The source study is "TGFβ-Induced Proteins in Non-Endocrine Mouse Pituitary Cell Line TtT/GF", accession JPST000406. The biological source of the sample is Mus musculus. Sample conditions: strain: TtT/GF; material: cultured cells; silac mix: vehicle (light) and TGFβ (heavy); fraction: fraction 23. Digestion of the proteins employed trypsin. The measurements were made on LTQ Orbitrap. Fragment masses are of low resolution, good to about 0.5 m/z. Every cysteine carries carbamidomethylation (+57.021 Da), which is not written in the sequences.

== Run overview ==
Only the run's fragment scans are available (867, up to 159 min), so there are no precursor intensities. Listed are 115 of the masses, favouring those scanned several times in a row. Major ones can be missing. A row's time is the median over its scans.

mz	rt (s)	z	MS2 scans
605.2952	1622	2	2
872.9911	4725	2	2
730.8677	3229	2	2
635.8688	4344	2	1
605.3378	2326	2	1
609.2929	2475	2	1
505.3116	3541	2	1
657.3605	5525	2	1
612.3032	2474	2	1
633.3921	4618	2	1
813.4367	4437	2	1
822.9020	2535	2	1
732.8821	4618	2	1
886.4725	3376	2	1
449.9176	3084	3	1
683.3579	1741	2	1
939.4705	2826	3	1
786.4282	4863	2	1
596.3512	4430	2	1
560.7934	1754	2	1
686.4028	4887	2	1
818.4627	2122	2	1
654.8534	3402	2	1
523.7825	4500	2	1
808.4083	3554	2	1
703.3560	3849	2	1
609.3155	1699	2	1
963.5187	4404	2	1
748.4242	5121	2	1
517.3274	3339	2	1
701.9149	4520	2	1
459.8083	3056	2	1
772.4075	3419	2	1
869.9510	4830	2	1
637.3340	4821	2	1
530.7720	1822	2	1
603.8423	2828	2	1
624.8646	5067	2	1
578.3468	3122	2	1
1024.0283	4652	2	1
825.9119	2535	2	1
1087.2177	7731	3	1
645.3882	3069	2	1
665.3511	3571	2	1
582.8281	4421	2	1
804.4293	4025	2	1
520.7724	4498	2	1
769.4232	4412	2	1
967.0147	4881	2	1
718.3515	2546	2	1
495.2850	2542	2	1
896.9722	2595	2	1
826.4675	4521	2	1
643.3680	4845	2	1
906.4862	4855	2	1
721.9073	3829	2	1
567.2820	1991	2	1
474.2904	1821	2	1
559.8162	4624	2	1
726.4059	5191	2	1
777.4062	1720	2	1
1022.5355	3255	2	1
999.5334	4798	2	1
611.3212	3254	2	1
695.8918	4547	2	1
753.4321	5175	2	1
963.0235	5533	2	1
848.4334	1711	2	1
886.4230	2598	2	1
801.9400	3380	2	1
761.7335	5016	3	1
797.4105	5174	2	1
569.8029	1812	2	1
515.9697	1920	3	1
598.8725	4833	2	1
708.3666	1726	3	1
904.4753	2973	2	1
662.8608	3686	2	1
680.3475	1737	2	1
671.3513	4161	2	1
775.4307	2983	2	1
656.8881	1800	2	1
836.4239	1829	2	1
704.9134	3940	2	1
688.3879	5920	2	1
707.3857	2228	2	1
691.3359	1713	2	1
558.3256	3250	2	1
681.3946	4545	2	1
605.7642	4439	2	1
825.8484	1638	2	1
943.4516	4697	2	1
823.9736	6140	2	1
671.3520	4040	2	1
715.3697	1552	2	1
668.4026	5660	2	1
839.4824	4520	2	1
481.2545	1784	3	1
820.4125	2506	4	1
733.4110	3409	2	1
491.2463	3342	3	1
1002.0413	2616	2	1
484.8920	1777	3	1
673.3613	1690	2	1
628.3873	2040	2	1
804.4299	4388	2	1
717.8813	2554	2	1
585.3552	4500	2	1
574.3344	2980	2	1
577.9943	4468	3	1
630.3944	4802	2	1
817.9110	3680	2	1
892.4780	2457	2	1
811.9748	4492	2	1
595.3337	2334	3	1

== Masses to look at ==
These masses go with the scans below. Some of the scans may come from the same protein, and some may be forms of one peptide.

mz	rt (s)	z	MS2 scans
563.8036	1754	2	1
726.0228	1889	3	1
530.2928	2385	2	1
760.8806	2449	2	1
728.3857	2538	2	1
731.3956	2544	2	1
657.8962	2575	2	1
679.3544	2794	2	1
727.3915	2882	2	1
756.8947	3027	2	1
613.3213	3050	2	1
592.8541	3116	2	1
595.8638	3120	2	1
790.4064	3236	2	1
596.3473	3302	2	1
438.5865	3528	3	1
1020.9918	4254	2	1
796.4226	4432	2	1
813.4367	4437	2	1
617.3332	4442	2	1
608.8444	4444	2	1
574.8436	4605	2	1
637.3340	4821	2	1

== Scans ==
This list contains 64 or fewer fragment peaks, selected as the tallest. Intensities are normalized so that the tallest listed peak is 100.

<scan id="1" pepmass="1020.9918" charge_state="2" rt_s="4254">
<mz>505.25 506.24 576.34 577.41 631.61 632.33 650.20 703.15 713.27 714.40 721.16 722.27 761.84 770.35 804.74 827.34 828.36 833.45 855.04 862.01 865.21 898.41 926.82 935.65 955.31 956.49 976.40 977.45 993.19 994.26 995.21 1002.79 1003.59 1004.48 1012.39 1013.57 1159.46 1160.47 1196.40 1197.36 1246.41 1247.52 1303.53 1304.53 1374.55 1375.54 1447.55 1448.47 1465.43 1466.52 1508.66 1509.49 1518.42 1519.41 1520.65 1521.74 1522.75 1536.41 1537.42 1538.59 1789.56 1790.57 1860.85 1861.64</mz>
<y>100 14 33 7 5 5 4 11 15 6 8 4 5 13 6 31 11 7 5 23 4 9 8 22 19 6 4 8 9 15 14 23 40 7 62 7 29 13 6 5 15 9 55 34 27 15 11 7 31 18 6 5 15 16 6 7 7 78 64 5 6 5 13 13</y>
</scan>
Candidates, best first:
#1 GNFGGSFAGSFGGAGGHAPGVAR[Label:13C(6)] (99%)
Protein: Heterogeneous nuclear ribonucleoprotein M (Hnrnpm, Q9D0E1)
Fragment ions:
- y5, 505.25
- y6 +A, 576.34
- y7 +H, 713.27
- y8 +G, 770.35
- y9 +G, 827.34
- y10 +A, 898.41
- y11 +G, 955.31
- y12 +G, 1012.39
- y13 +F, 1159.46
- y14 +S, 1246.41
- y15 +G, 1303.53
- y16 +A, 1374.55
- y17 +F, 1521.74
- y18++ +S, 804.74
- y19++ +G, 833.45
- y20++ +G, 862.01
- y21++ +F, 935.65
- b17, 1465.43
- b18 +A, 1536.41
- b21 +PGV, 1789.56
- b22 +A, 1860.85
- b7-NH3, 650.20
- b8-NH3, 721.16
- b10-NH3, 865.21
- b14-H2O, 1196.40
- b17-H2O, 1447.55
- b18-H2O, 1518.42
- y5 iso1, 506.24
- y6 iso1, 577.41
- y7 iso1, 714.40
- b8-NH3 iso1, 722.27
- y9 iso1, 828.36
- y11 iso1, 956.49
- y12 iso1, 1013.57
- y13 iso1, 1160.47
- y14 iso1, 1247.52
- y15 iso1, 1304.53
- y16 iso1, 1375.54
- b17 iso1, 1466.52
- b18-H2O iso1, 1519.41
- y17 iso1, 1522.75
- b18 iso1, 1537.42
- b21 iso1, 1790.57

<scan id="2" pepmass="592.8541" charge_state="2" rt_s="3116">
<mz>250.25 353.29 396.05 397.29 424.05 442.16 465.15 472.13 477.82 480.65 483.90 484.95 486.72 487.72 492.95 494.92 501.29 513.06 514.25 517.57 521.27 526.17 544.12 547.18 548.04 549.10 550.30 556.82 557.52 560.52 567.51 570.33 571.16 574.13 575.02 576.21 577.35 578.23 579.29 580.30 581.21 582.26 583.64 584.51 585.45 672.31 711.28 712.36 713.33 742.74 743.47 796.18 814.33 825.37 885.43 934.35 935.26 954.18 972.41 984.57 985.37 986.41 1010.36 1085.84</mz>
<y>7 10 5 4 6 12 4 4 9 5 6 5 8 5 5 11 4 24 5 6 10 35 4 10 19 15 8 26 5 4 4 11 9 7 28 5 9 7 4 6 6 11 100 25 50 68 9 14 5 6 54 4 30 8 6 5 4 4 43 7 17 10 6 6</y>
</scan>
Candidates, best first:
#1 LVSAAASPSLIR (99%)
Protein: Lamina-associated polypeptide 2, isoforms alpha/zeta (Tmpo, Q61033)
Fragment ions:
- y5, 585.45
- y6 +S, 672.31
- y7 +A, 743.47
- y8 +A, 814.33
- y9 +A, 885.43
- y10 +S, 972.41
- y10++, 486.72
- b5, 442.16
- b6 +A, 513.06
- b11, 1010.36
- y10-H2O++, 477.82
- b4-H2O, 353.29
- b5-H2O, 424.05
- b7-H2O, 582.26
- precursor-H2O++, 583.64
- b6 iso1, 514.25

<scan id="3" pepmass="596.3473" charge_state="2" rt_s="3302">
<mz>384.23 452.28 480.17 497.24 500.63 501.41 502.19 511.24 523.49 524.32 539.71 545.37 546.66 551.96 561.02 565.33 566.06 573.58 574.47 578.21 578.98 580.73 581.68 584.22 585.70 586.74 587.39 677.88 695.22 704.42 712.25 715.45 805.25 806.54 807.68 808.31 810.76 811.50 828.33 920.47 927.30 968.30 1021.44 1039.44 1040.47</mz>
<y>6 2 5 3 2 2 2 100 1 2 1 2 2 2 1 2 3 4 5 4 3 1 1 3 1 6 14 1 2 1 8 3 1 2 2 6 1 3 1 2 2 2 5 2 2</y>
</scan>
Candidates, best first:
#1 VAPLVQSLCAK[Label:13C(6)] (99%)
Protein: Acyl-CoA (8-3)-desaturase (Fads1, Q920L1)
Fragment ions:
- y3 +CAK[Label:13C(6)], 384.23
- y4 +L, 497.24
- y5 +S, 584.22
- y6 +Q, 712.25
- y7 +V, 811.50
- y9++ +PL, 511.24
- b8, 808.31
- b9 +C, 968.30
- y5-H2O, 566.06
- precursor-H2O++, 587.39

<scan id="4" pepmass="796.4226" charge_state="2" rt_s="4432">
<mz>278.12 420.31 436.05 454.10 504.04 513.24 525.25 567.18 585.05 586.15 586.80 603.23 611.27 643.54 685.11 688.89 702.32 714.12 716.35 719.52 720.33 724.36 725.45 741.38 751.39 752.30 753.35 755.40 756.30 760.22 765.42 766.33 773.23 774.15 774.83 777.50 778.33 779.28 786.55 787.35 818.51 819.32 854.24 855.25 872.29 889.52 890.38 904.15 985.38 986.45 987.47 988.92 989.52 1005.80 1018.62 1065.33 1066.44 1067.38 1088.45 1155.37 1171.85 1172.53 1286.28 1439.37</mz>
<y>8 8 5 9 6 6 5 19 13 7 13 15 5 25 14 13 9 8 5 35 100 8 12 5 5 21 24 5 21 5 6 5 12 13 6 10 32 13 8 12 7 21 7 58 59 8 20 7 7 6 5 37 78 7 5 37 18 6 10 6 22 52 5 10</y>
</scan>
Candidates, best first:
#1 AAYNPGQAVPWNAVK[Label:13C(6)] (99%)
Protein: Cell cycle and apoptosis regulator protein 2 (Ccar2, Q8VDP4)
Fragment ions:
- y6, 720.33
- y7 +V, 819.32
- y8 +A, 890.38
- y11 +PGQ, 1172.53
- y11++, 586.80
- y13++ +YN, 725.45
- b8, 773.23
- b9 +V, 872.29
- b11 +PW, 1155.37
- b7-NH3, 685.11
- b8-NH3, 756.30
- b9-H2O, 854.24
- b9-NH3, 855.25
- a3, 278.12
- y6-H2O or b7, 702.32
- precursor-H2O++, 787.35

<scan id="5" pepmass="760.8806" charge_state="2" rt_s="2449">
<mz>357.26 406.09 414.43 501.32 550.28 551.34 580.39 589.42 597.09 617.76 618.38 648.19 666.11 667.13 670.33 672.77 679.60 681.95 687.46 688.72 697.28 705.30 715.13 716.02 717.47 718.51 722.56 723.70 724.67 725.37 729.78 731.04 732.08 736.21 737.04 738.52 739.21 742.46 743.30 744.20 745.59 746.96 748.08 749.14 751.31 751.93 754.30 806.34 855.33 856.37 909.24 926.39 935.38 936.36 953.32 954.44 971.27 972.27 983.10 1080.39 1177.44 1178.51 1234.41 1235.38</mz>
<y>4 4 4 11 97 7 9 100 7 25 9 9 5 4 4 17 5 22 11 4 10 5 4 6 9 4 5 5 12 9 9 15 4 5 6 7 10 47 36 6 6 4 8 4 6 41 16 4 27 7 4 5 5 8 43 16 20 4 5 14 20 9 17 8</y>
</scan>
Candidates, best first:
#1 GTQGPPGATGFPGSAGR[Label:13C(6)] (99%)
Protein: Collagen alpha-2(V) chain (Col5a2, Q3U962)
Fragment ions:
- y6, 550.28
- y7 +F, 697.28
- y8 +G, 754.30
- y9 +T, 855.33
- y10 +A, 926.39
- y12 +PG, 1080.39
- y13 +P, 1177.44
- y13++, 589.42
- y14 +G, 1234.41
- y14++, 617.76
- y15++ +Q, 681.95
- b8, 666.11
- b11 +TGF, 971.27
- y8-H2O, 736.21
- y10-NH3, 909.24
- y13-H2O++, 580.39
- y15-H2O++, 672.77
- b8-H2O, 648.19
- b10-H2O, 806.34
- b11-H2O, 953.32
- a9, 739.21
- precursor-H2O++, 751.93
- y6 iso1, 551.34
- y9 iso1, 856.37
- b11-H2O iso1, 954.44
- b11 iso1, 972.27
- y13 iso1, 1178.51
- y14 iso1, 1235.38

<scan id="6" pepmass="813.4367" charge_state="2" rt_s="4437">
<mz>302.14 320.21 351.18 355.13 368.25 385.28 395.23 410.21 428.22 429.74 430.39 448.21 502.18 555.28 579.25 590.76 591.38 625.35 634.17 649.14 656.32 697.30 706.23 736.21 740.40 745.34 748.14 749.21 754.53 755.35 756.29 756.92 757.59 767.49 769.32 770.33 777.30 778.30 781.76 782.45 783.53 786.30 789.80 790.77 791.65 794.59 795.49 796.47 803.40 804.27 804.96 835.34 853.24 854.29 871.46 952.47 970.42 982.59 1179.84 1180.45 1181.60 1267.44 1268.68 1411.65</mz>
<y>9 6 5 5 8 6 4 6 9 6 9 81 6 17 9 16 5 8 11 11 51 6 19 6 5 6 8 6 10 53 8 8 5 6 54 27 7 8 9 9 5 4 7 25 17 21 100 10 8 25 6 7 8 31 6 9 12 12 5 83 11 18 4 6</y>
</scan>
Candidates, best first:
#1 LTGSSPTQVVTCLTR[Label:13C(6)] (99%)
Protein: Nischarin (Nisch, Q80TM9)
Fragment ions:
- y3 +LTR[Label:13C(6)], 395.23
- y4 +C, 555.28
- y5 +T, 656.32
- y6 +V, 755.35
- y7 +V, 854.29
- y8 +Q, 982.59
- y10 +PT, 1180.45
- y10++, 590.76
- y11 +S, 1267.44
- y11++, 634.17
- y13 +GS, 1411.65
- y13++, 706.23
- y14++ +T, 756.92
- b9, 871.46
- b10 +V, 970.42
- y11-H2O++, 625.35
- y13-H2O++, 697.30
- b5-H2O, 428.22
- b9-H2O, 853.24
- b10-H2O, 952.47
- precursor-H2O++, 804.27
- y6 iso1, 756.29
- y10 iso1, 1181.60

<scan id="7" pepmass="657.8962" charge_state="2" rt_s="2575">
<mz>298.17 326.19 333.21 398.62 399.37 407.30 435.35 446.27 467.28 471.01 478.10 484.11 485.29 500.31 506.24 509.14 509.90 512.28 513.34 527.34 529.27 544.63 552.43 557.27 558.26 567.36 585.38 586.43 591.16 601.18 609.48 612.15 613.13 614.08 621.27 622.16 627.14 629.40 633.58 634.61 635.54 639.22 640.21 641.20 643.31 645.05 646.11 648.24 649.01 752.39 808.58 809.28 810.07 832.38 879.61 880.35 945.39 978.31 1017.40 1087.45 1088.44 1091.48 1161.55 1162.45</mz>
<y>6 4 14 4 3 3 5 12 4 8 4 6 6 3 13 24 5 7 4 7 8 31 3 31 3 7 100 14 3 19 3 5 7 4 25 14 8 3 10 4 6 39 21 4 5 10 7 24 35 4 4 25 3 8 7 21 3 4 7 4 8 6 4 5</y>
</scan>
Candidates, best first:
#1 LIAHAGSLTNLAK[Label:13C(6)] (99%)
Protein: Nucleolar protein 56 (Nop56, Q9D6Z1)
Fragment ions:
- y6++, 333.21
- y7 +S, 752.39
- y8 +G, 809.28
- y9 +A, 880.35
- y10 +H, 1017.40
- y10++, 509.14
- y11 +A, 1088.44
- y11++, 544.63
- y12++ +I, 601.18
- b3 +LIA, 298.17
- b5 +HA, 506.24
- b10, 978.31
- b11 +L, 1091.48
- b12 +A, 1162.45
- y6-NH3, 648.24
- a5, 478.10
- precursor-H2O++, 649.01

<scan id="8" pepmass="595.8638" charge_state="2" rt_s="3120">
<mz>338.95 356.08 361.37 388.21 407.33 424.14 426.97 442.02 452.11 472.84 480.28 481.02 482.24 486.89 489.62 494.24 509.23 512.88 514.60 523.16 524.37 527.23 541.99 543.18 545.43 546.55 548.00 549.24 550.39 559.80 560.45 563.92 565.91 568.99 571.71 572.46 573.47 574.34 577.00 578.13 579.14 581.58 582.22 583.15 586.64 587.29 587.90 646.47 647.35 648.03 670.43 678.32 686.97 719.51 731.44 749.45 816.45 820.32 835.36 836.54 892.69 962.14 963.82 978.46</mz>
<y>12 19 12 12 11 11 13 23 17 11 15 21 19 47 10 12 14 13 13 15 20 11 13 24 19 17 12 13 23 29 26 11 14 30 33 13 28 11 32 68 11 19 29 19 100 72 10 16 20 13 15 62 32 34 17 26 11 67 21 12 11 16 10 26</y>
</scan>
Compared with scan 2, this peptide measures about 6.02 Da heavier. Shared peaks include that scan's b5. Shifted by that mass: scan 2's y6 to 678.32, y7 to 749.45, y8 to 820.32, y10 to 978.46.
Candidates, best first:
#1 LVSAAASPSLIR[Label:13C(6)] (99%)
Protein: Lamina-associated polypeptide 2, isoforms alpha/zeta (Tmpo, Q61033)
Fragment ions:
- y3 +LIR[Label:13C(6)], 407.33
- y4 +S, 494.24
- y6 +SP, 678.32
- y7 +A, 749.45
- y8 +A, 820.32
- y10 +SA, 978.46
- b5, 442.02
- b5-H2O, 424.14
- b7-H2O, 582.22
- precursor-H2O++, 586.64

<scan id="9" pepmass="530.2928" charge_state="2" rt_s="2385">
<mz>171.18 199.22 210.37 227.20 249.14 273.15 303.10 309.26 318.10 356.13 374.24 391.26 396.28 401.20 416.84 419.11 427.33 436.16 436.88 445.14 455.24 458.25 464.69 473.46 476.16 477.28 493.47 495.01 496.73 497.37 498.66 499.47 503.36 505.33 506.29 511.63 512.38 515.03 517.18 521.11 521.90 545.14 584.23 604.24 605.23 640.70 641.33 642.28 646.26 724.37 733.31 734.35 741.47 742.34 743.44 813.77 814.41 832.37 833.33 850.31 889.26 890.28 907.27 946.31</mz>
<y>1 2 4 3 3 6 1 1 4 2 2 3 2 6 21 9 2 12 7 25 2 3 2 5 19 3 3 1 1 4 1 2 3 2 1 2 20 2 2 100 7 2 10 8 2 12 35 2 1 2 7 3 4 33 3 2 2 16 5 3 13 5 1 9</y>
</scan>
Candidates, best first:
#1 LGFTGSTSVGK[Label:13C(6)] (99%)
Protein: Mitochondrial 10-formyltetrahydrofolate dehydrogenase (Aldh1l2, Q8K009)
Fragment ions:
- y4, 396.28
- y5++ +T, 249.14
- y6 +S, 584.23
- y7 +G, 641.33
- y8 +T, 742.34
- y9++ +F, 445.14
- y10 +G, 946.31
- b3 +LGF, 318.10
- b4 +T, 419.11
- b5 +G, 476.16
- b9, 850.31
- y8-H2O, 724.37
- y9-H2O++, 436.16
- b4-H2O, 401.20
- b5-H2O, 458.25
- b8-H2O, 733.31
- b9-H2O, 832.37
- a4, 391.26
- y9 or b10-H2O, 889.26
- precursor-H2O++, 521.11
- b5 iso1, 477.28
- y7 iso1, 642.28
- b8-H2O iso1, 734.35
- y8 iso1, 743.44
- b9-H2O iso1, 833.33

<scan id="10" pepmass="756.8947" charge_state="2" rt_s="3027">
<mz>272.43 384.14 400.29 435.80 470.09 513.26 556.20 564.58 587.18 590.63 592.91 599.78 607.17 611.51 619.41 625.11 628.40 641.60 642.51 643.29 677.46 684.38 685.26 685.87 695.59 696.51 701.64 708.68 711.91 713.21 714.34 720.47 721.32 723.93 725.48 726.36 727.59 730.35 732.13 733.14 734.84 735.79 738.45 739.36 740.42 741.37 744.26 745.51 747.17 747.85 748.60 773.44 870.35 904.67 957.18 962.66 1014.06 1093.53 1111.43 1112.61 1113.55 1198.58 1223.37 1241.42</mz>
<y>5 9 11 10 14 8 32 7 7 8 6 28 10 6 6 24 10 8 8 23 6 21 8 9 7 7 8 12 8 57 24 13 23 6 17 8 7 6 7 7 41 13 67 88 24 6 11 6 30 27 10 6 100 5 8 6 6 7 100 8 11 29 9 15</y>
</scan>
Candidates, best first:
#1 AGSVSPGSPPYLQPR (99%)
Protein: Tensin-2 (Tns2, Q8CGB6)
Fragment ions:
- y3 +QPR, 400.29
- y4 +L, 513.26
- y6 +PY, 773.44
- y7 +P, 870.35
- y7++, 435.80
- y10 +PGS, 1111.43
- y11 +S, 1198.58
- y11++, 599.78
- y14++ +GSV, 721.32
- b7, 556.20
- b8 +S, 643.29
- b12, 1113.55
- b13 +Q, 1241.42
- y10-H2O, 1093.53
- b5-H2O, 384.14
- b8-H2O, 625.11
- precursor-H2O++, 747.85
- y10 iso1, 1112.61

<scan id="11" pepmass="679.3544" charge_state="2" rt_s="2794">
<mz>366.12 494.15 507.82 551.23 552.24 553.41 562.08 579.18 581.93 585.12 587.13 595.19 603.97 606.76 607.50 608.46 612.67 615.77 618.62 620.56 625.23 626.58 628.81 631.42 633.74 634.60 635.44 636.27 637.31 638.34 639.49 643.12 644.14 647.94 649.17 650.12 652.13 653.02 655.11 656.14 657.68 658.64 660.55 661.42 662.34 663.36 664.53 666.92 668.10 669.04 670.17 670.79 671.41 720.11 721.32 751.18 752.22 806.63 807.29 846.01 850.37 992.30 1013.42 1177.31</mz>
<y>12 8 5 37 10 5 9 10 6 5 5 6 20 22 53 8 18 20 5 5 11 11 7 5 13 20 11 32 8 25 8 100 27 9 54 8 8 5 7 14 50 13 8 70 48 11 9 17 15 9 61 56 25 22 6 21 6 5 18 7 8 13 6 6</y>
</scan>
Candidates, best first:
#1 ALCYVISGQGQR[Label:13C(6)] (99%)
Protein: Microtubule-associated protein 1S (Map1s, Q8C052)
Fragment ions:
- y3 +GQR[Label:13C(6)], 366.12
- y4 +Q, 494.15
- y5 +G, 551.23
- y6 +S, 638.34
- y7 +I, 751.18
- y8 +V, 850.37
- y9 +Y, 1013.42
- y10++ +C, 587.13
- b6, 720.11
- b7 +S, 807.29
- b9 +GQ, 992.30
- b11 +GQ, 1177.31
- a5, 579.18
- precursor-H2O++, 670.17
- y5 iso1, 552.24
- y6 iso1, 639.49
- y7 iso1, 752.22

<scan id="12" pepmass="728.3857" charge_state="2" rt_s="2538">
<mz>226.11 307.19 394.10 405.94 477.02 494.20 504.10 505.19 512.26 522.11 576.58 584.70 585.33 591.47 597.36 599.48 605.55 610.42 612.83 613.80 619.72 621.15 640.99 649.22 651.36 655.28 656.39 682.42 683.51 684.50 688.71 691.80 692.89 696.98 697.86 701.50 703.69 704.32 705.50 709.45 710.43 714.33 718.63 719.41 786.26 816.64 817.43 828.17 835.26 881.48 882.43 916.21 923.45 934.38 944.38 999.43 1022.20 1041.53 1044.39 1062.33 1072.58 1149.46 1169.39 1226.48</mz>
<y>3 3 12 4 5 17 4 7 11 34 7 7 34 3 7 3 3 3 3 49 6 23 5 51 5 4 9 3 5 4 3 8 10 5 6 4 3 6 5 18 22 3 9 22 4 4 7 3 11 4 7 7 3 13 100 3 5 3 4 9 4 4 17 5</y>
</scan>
Candidates, best first:
#1 ASAGPQPLLVQSCK (99%)
Protein: Talin-1 (Tln1, P26039)
Fragment ions:
- y2 +CK, 307.19
- y3 +S, 394.10
- y4 +Q, 522.11
- y5 +V, 621.15
- y8 +PLL, 944.38
- y9 +Q, 1072.58
- y10 +P, 1169.39
- y10++, 585.33
- y11 +G, 1226.48
- y11++, 613.80
- y12++ +A, 649.22
- y13++ +S, 692.89
- b6, 512.26
- b9 +PLL, 835.26
- b10 +V, 934.38
- b11 +Q, 1062.33
- b12 +S, 1149.46
- y4-H2O, 504.10
- b6-H2O, 494.20
- b8-H2O, 704.32
- b9-H2O, 817.43
- b11-H2O, 1044.39
- precursor-H2O++, 719.41

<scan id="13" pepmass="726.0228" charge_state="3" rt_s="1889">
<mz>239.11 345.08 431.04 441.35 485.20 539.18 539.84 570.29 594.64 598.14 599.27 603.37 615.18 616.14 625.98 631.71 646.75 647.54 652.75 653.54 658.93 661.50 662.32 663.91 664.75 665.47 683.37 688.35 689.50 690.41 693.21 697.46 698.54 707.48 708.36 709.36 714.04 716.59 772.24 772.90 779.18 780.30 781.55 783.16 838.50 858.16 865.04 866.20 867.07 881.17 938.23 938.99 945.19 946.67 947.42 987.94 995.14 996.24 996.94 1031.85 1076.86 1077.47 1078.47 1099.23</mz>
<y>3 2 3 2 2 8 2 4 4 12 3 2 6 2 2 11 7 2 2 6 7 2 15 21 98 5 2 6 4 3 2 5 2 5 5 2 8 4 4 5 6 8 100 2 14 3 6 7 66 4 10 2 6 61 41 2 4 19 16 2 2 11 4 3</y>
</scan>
Candidates, best first:
#1 LAVCGNPATSQPVTSSNHSSR[Label:13C(6)] (99%)
Protein: E3 ubiquitin-protein ligase NEDD4 (Nedd4, P46935)
Fragment ions:
- y7, 780.30
- y10 +PVT, 1077.47
- y10++, 539.18
- y12++ +SQ, 646.75
- y13++ +T, 697.46
- y15++ +PA, 781.55
- y16++ +N, 838.50
- y17++ +G, 867.07
- y18+++ +C, 631.71
- y19++ +V, 996.24
- y19+++, 664.75
- b6, 615.18
- b6-NH3, 598.14
- y18-H2O++ or y18-NH3++, 938.23
- y18++ or b19-NH3++, 946.67
- b6-NH3 iso1, 599.27
- b6 iso1, 616.14
- y10 iso1, 1078.47

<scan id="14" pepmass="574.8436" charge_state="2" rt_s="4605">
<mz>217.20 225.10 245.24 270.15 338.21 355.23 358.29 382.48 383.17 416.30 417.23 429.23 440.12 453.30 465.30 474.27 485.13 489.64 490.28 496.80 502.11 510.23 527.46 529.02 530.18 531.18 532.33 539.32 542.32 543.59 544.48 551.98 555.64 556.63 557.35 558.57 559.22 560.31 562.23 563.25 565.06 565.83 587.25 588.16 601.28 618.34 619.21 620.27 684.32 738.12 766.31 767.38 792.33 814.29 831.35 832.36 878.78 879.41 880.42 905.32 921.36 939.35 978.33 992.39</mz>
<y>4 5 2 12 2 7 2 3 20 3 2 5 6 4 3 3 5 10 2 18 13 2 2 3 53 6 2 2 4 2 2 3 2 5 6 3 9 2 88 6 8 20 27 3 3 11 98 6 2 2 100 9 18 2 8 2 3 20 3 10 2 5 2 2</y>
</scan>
Candidates, best first:
#1 GVLLFGPPGTGK[Label:13C(6)] (99%)
Protein: 26S proteasome regulatory subunit 7 (Psmc2, P46471)
Fragment ions:
- y5, 465.30
- y6 +P, 562.23
- y7 +G, 619.21
- y8 +F, 766.31
- y9 +L, 879.41
- y9++, 440.12
- y10++ +L, 496.80
- b3 +GVL, 270.15
- b4 +L, 383.17
- b5 +F, 530.18
- b6 +G, 587.25
- b7 +P, 684.32
- b10 +PGT, 939.35
- y7-H2O, 601.28
- a4, 355.23
- a6, 559.22
- precursor-H2O++, 565.83
- b5 iso1, 531.18
- y6 iso1, 563.25
- b6 iso1, 588.16
- y7 iso1, 620.27
- y8 iso1, 767.38
- y9 iso1, 880.42

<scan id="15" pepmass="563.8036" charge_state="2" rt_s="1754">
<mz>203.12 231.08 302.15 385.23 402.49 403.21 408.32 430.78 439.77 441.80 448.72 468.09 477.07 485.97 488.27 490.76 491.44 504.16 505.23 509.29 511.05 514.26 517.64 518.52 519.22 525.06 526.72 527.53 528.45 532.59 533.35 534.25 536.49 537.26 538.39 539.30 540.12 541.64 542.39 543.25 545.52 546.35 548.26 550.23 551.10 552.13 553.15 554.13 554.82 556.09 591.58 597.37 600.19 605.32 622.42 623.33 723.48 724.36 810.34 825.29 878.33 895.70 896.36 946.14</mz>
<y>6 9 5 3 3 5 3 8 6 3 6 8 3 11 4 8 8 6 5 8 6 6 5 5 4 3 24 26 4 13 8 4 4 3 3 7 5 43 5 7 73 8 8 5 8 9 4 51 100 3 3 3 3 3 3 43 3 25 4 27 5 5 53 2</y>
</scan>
Candidates, best first:
#1 VMATTGGTNLR[Label:13C(6)] (99%)
Protein: Probable ATP-dependent RNA helicase DDX6 (Ddx6, P54823)
Fragment ions:
- y3 +NLR[Label:13C(6)], 408.32
- y4 +T, 509.29
- y6 +GG, 623.33
- y7 +T, 724.36
- y8 +T, 825.29
- y9 +A, 896.36
- y9++, 448.72
- y10++ +M, 514.26
- b2 +VM, 231.08
- b3 +A, 302.15
- b4 +T, 403.21
- b5 +T, 504.16
- y5-H2O, 548.26
- y6-H2O, 605.32
- b4-H2O, 385.23
- b6-H2O, 543.25
- b7-H2O, 600.19
- a2, 203.12
- precursor-H2O++, 554.82

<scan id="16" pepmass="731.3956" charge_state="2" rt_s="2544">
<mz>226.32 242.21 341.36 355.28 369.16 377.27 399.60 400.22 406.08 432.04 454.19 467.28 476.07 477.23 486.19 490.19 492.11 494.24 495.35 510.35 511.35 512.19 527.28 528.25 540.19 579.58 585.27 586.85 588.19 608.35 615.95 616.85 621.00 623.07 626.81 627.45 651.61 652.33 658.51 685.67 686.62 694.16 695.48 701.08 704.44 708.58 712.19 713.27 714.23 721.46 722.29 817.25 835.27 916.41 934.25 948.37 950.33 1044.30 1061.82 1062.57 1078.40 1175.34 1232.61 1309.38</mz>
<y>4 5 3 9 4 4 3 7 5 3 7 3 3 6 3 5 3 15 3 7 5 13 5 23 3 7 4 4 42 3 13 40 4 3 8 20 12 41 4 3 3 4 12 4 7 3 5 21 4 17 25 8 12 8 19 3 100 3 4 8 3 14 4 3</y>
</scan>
Against scan 12, this peptide measures about 6.02 Da heavier. Recurring here: scan 12's b6, b9, b10 and b11. Moved by the same mass: scan 12's y3 to 400.22, y4 to 528.25, y5 to 627.45, y8 to 950.33, y9 to 1078.40.
Candidates, best first:
#1 ASAGPQPLLVQSCK[Label:13C(6)] (99%)
Protein: Talin-1 (Tln1, P26039)
Fragment ions:
- y3 +SCK[Label:13C(6)], 400.22
- y4 +Q, 528.25
- y5 +V, 627.45
- y8 +PLL, 950.33
- y9 +Q, 1078.40
- y10 +P, 1175.34
- y10++, 588.19
- y11 +G, 1232.61
- y11++, 616.85
- y12++ +A, 652.33
- b6, 512.19
- b9 +PLL, 835.27
- b10 +V, 934.25
- b11 +Q, 1062.57
- b6-H2O, 494.24
- b8-H2O, 704.44
- b9-H2O, 817.25
- b10-H2O, 916.41

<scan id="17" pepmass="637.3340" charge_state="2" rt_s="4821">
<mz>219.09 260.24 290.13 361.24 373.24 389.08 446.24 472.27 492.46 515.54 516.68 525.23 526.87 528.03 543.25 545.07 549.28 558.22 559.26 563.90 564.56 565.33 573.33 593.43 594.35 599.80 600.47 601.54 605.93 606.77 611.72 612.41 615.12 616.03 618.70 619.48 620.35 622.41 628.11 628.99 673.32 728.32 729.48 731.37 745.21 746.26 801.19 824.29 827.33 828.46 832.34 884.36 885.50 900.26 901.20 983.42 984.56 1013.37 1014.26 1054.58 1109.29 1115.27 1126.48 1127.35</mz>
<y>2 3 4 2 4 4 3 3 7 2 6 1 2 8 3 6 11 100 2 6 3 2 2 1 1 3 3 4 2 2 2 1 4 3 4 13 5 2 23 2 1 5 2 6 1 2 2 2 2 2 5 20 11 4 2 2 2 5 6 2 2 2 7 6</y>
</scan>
Candidates, best first: no confident match

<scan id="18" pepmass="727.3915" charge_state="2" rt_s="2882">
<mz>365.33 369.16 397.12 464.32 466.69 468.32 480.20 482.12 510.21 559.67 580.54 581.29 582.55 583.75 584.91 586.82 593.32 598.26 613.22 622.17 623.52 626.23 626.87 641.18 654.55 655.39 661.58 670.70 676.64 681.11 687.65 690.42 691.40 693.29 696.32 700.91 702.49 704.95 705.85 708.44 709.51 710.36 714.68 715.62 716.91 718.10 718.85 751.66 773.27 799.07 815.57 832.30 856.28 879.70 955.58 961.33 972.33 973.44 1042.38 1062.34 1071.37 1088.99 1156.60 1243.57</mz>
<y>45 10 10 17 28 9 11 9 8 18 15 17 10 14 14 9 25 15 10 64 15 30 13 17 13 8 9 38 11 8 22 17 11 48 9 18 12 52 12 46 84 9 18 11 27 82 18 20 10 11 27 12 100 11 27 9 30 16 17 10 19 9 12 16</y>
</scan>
Candidates, best first:
#1 LPSNSVYAGTVPSR[Label:13C(6)] (99%)
Protein: Mitochondrial antiviral-signaling protein (Mavs, Q8VCF0)
Fragment ions:
- y3 +PSR[Label:13C(6)], 365.33
- y4 +V, 464.32
- y6 +GT, 622.17
- y7 +A, 693.29
- y8 +Y, 856.28
- y9 +V, 955.58
- y10 +S, 1042.38
- y11 +N, 1156.60
- y12 +S, 1243.57
- y13++ +P, 670.70
- b6, 598.26
- b8 +YA, 832.30
- b5-NH3, 482.12
- b6-NH3, 581.29
- b10-H2O, 972.33
- b11-H2O, 1071.37
- precursor-H2O++, 718.10
- b10-H2O iso1, 973.44

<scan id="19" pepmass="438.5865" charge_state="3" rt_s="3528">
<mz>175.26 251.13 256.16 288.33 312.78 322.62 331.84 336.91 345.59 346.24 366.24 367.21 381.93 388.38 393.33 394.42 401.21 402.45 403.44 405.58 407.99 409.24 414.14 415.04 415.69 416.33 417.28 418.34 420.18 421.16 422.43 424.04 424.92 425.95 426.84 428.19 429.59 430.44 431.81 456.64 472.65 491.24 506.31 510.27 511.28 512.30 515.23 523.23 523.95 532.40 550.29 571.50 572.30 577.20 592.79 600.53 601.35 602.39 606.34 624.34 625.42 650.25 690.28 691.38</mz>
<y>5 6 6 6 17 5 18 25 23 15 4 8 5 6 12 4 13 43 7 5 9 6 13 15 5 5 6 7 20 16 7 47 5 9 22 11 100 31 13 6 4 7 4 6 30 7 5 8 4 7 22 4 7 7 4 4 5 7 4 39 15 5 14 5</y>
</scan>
Candidates, best first:
#1 IHPQTIISGWR[Label:13C(6)] (99%)
Protein: T-complex protein 1 subunit beta (Cct2, P80314)
Fragment ions:
- y2 +WR[Label:13C(6)], 367.21
- y3 +G, 424.04
- y4 +S, 511.28
- y5 +I, 624.34
- y5++, 312.78
- y7++ +TI, 420.18
- y10+++ +HPQ, 401.21
- b2 +IH, 251.13
- b5 +PQT, 577.20
- b6 +I, 690.28
- b6++, 345.59
- b7++ +I, 402.45
- b7-H2O++, 393.33
- y3 iso1, 424.92
- y4 iso1, 512.30
- y5 iso1, 625.42
- b6 iso1, 691.38

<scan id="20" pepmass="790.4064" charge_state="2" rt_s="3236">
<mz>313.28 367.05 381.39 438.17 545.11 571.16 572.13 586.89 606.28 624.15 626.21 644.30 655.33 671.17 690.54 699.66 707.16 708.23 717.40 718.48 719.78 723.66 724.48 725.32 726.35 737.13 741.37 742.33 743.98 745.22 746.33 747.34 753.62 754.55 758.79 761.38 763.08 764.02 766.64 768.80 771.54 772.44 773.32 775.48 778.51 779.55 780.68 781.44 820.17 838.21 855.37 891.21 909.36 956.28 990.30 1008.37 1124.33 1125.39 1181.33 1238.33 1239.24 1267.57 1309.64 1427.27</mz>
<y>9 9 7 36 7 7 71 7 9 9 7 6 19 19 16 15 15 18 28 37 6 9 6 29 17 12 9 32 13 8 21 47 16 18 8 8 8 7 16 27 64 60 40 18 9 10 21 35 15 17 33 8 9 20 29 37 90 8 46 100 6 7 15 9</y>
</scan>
Candidates, best first:
#1 AGAAAGGPATLAVCVCK[Label:13C(6)] (99%)
Protein: Insulin-like growth factor-binding protein 7 (Igfbp7, Q61581)
Fragment ions:
- y4, 572.13
- y5 +V, 671.17
- y6 +A, 742.33
- y7 +L, 855.37
- y8 +T, 956.28
- y10 +PA, 1124.33
- y11 +G, 1181.33
- y12 +G, 1238.33
- y13 +A, 1309.64
- y13++, 655.33
- b9, 624.15
- b10 +T, 725.32
- b11 +L, 838.21
- b12 +A, 909.36
- b13 +V, 1008.37
- b15 +CV, 1267.57
- y15-H2O++, 717.40
- b7-H2O, 438.17
- b9-H2O, 606.28
- b10-H2O, 707.16
- b11-H2O, 820.17
- b12-H2O, 891.21
- b13-H2O, 990.30
- precursor-H2O++, 781.44
- b10 iso1, 726.35
- y10 iso1, 1125.39
- y12 iso1, 1239.24

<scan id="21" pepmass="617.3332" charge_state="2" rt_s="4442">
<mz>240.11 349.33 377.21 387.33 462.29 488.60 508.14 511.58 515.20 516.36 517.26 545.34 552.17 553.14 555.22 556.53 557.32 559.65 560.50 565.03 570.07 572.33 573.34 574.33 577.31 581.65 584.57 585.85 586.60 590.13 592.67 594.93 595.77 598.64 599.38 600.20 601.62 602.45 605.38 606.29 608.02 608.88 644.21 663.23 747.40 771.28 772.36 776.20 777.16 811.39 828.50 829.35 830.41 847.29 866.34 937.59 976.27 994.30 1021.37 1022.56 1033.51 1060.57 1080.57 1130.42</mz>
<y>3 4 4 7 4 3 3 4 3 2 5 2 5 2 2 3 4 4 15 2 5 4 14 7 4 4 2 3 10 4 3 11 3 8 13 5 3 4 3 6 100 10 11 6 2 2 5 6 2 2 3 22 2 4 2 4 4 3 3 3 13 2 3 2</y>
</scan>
Candidates, best first:
#1 LSGFGQSGIFSK[Label:13C(6)] (99%)
Protein: Alpha-methylacyl-CoA racemase (Amacr, O09174)
Fragment ions:
- y5, 557.32
- y6 +S, 644.21
- y7 +Q, 772.36
- y10 +GFG, 1033.51
- b5, 462.29
- b6 +Q, 590.13
- b9 +SGI, 847.29
- y8-H2O, 811.39
- b6-H2O, 572.33
- b6-NH3, 573.34
- a4, 377.21
- y8 or b9-H2O, 829.35
- precursor-H2O++, 608.02
- b6-NH3 iso1, 574.33

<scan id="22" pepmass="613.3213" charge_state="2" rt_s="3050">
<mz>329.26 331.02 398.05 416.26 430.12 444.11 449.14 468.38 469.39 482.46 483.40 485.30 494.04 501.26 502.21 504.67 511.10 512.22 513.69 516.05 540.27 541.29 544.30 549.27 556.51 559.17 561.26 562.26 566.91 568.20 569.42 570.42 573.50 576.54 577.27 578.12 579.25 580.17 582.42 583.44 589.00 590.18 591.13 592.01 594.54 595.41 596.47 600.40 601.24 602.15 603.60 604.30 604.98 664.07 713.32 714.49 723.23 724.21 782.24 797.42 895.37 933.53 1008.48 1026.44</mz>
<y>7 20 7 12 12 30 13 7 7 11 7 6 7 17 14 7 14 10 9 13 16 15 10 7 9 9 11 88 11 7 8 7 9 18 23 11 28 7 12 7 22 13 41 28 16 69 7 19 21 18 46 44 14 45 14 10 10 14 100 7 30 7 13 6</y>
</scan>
Candidates, best first:
#1 GCLLYGPPGTGK[Label:13C(6)] (50%)
#2 another sequence or form (50%)
Protein: 26S proteasome regulatory subunit 10B (Psmc6, P62334), if the peptide is right
Fragment ions:
- y6, 562.26
- y8 +YG, 782.24
- y9 +L, 895.37
- y10 +L, 1008.48
- y10++, 504.67
- b3 +GCL, 331.02
- b4 +L, 444.11
- b6 +YG, 664.07
- y7-H2O, 601.24
- a5, 579.25
- precursor-H2O++, 604.30

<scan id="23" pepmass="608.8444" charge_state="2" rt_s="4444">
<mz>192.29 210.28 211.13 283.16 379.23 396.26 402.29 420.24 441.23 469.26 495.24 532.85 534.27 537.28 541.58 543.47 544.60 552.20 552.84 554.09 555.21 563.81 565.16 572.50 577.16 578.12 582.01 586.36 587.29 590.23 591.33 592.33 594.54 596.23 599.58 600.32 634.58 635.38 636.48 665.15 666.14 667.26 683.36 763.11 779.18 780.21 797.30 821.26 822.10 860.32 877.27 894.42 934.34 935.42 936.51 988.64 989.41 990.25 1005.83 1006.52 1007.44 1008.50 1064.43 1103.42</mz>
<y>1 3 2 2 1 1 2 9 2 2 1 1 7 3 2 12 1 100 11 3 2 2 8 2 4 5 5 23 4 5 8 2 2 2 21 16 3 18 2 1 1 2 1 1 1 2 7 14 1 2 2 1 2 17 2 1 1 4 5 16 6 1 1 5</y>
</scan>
Candidates, best first:
#1 IPANWTNPLGK[Label:13C(6)] (99%)
Protein: Tripeptidyl-peptidase 2 (Tpp2, Q64514)
Fragment ions:
- y4, 420.24
- y5 +N, 534.27
- y6 +T, 635.38
- y7 +W, 821.26
- y8 +N, 935.42
- y9 +A, 1006.52
- y10 +P, 1103.42
- y10++, 552.20
- b7, 797.30
- b9 +PL, 1007.44
- y10-H2O++, 543.47
- b5-NH3, 565.16
- b7-NH3, 780.21
- precursor-H2O++, 599.58
- y6 iso1, 636.48
- y7 iso1, 822.10
- y8 iso1, 936.51
- b9 iso1, 1008.50

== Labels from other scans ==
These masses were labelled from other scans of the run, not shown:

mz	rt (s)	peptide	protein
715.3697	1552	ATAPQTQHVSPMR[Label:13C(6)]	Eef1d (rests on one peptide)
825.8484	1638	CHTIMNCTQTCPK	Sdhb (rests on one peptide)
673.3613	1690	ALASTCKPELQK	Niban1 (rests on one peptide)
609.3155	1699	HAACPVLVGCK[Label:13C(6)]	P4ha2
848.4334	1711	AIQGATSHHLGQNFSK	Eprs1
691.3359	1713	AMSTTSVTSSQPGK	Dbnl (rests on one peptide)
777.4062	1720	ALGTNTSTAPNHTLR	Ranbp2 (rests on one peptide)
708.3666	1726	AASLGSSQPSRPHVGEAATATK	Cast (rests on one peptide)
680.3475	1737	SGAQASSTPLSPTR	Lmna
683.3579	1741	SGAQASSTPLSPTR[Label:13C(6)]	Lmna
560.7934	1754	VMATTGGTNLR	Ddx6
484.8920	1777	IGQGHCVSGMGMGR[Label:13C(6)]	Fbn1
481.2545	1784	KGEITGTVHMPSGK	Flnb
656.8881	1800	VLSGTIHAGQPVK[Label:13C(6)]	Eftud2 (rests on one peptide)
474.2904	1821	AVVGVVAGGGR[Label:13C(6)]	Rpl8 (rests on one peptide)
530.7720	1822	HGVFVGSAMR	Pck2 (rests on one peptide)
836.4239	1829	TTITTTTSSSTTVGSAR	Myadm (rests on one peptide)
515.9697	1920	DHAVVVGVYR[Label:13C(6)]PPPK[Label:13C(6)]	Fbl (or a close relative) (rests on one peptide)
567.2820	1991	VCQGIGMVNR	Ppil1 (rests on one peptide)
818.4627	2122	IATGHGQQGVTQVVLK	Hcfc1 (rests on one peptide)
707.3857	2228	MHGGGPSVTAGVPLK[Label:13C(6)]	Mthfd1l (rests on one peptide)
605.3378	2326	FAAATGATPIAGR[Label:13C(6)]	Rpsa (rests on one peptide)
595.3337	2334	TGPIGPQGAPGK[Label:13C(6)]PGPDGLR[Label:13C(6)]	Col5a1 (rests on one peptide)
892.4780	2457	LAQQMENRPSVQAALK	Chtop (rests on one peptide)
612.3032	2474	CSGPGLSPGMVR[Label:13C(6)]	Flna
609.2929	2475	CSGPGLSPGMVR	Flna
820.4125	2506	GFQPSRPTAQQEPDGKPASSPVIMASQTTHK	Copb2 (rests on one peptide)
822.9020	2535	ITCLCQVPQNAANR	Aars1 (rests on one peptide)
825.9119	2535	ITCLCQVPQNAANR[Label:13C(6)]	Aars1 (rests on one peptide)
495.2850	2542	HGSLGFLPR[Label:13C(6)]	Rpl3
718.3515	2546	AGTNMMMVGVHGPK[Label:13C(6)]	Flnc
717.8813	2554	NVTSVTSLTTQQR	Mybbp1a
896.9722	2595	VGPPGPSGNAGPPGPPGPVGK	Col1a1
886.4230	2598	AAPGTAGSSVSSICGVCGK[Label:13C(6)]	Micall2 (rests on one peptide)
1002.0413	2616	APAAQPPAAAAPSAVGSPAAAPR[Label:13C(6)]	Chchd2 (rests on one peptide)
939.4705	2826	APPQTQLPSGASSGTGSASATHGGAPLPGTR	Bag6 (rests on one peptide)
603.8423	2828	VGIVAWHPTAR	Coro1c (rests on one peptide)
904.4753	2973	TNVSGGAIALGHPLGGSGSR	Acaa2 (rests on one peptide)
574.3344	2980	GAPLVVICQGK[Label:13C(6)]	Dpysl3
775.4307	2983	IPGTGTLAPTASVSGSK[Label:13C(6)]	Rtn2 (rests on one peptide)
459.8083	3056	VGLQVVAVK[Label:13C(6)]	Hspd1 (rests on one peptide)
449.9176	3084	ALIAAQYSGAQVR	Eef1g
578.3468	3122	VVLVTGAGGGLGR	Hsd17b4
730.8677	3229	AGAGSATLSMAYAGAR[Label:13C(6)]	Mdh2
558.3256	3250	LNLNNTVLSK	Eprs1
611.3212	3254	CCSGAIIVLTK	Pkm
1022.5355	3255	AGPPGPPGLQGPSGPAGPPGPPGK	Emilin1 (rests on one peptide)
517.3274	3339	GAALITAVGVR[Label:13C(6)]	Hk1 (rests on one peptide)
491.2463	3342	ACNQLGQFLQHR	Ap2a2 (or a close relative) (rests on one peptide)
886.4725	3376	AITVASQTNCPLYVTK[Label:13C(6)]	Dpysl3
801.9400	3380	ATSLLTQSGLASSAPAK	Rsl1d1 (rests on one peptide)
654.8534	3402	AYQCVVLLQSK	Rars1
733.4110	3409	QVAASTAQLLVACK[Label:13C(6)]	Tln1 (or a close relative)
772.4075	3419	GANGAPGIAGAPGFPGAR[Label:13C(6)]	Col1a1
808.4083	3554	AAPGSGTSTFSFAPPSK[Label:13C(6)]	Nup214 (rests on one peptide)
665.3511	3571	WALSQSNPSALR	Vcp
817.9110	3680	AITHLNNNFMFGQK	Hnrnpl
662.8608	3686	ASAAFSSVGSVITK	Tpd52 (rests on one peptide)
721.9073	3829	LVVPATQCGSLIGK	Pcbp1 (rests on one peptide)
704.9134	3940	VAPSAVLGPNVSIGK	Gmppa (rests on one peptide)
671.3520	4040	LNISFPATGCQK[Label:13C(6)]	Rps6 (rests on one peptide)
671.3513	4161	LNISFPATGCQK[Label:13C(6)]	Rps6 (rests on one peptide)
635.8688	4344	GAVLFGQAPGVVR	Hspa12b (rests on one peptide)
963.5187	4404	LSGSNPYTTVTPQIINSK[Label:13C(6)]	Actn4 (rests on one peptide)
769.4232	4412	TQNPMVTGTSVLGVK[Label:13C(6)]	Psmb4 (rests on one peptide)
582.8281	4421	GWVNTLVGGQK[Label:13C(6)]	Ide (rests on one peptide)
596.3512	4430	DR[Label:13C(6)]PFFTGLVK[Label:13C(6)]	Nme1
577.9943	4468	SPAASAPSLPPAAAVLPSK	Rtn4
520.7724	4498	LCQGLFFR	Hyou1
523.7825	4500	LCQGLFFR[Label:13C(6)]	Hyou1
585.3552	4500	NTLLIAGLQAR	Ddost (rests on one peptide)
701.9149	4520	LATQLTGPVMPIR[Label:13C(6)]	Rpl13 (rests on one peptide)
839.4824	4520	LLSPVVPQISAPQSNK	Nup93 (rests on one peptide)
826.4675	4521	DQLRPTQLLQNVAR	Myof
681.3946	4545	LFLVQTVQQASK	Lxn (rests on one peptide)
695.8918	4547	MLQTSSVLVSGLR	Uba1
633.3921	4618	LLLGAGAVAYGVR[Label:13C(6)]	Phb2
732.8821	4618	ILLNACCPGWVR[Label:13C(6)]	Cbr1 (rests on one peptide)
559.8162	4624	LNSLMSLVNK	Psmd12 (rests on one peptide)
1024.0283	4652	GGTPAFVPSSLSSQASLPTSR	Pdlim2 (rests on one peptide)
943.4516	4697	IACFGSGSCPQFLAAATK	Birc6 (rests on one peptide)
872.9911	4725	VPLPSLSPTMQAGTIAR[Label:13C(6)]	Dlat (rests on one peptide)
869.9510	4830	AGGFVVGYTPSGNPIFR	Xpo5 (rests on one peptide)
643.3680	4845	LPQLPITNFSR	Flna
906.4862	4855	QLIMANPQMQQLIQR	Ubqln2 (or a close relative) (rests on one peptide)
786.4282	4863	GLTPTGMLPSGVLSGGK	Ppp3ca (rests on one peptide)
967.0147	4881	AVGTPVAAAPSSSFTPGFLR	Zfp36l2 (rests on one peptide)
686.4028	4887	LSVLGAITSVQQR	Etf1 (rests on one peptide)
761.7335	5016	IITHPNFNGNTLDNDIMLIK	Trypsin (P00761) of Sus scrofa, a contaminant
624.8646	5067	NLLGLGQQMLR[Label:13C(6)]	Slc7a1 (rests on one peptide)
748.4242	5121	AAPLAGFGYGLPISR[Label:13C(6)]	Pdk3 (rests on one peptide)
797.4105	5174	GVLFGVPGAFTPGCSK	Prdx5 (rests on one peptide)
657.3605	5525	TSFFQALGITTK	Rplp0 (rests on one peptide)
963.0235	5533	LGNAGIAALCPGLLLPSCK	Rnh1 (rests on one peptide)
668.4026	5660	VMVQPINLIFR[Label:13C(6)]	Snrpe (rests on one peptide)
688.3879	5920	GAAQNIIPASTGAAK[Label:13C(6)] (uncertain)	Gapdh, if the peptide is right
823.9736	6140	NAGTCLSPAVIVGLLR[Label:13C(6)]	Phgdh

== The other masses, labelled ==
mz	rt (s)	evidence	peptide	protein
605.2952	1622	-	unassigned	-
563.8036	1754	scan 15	VMATTGGTNLR[Label:13C(6)]	Ddx6
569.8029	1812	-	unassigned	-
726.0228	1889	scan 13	LAVCGNPATSQPVTSSNHSSR[Label:13C(6)]	Nedd4
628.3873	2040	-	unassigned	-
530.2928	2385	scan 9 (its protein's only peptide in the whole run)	LGFTGSTSVGK[Label:13C(6)]	Aldh1l2 (rests on one peptide)
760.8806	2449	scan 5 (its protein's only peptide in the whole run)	GTQGPPGATGFPGSAGR[Label:13C(6)]	Col5a2 (rests on one peptide)
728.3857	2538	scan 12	ASAGPQPLLVQSCK	Tln1
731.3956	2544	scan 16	ASAGPQPLLVQSCK[Label:13C(6)]	Tln1
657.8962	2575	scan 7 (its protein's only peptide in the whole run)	LIAHAGSLTNLAK[Label:13C(6)]	Nop56 (rests on one peptide)
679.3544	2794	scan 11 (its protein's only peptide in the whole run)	ALCYVISGQGQR[Label:13C(6)]	Map1s (rests on one peptide)
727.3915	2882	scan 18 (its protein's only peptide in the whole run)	LPSNSVYAGTVPSR[Label:13C(6)]	Mavs (rests on one peptide)
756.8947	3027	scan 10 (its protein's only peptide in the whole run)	AGSVSPGSPPYLQPR	Tns2 (rests on one peptide)
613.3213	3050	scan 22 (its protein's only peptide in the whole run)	GCLLYGPPGTGK[Label:13C(6)] (uncertain)	Psmc6, if the peptide is right (rests on one peptide)
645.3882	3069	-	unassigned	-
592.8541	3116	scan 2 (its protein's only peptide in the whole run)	LVSAAASPSLIR	Tmpo (rests on one peptide)
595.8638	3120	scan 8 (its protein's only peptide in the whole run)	LVSAAASPSLIR[Label:13C(6)]	Tmpo (rests on one peptide)
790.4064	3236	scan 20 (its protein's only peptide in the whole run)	AGAAAGGPATLAVCVCK[Label:13C(6)]	Igfbp7 (rests on one peptide)
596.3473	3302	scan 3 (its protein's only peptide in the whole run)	VAPLVQSLCAK[Label:13C(6)]	Fads1 (rests on one peptide)
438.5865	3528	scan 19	IHPQTIISGWR[Label:13C(6)]	Cct2
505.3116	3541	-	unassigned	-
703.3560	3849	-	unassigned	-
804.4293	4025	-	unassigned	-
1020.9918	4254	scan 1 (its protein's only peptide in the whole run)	GNFGGSFAGSFGGAGGHAPGVAR[Label:13C(6)]	Hnrnpm (rests on one peptide)
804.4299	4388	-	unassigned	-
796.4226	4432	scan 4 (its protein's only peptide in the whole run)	AAYNPGQAVPWNAVK[Label:13C(6)]	Ccar2 (rests on one peptide)
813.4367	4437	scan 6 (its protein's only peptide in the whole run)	LTGSSPTQVVTCLTR[Label:13C(6)]	Nisch (rests on one peptide)
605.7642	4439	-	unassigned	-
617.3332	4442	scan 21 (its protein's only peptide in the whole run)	LSGFGQSGIFSK[Label:13C(6)]	Amacr (rests on one peptide)
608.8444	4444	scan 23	IPANWTNPLGK[Label:13C(6)]	Tpp2
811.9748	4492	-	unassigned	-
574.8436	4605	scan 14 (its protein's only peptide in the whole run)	GVLLFGPPGTGK[Label:13C(6)]	Psmc2 (rests on one peptide)
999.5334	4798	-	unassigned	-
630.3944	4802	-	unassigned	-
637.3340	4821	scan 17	unassigned	-
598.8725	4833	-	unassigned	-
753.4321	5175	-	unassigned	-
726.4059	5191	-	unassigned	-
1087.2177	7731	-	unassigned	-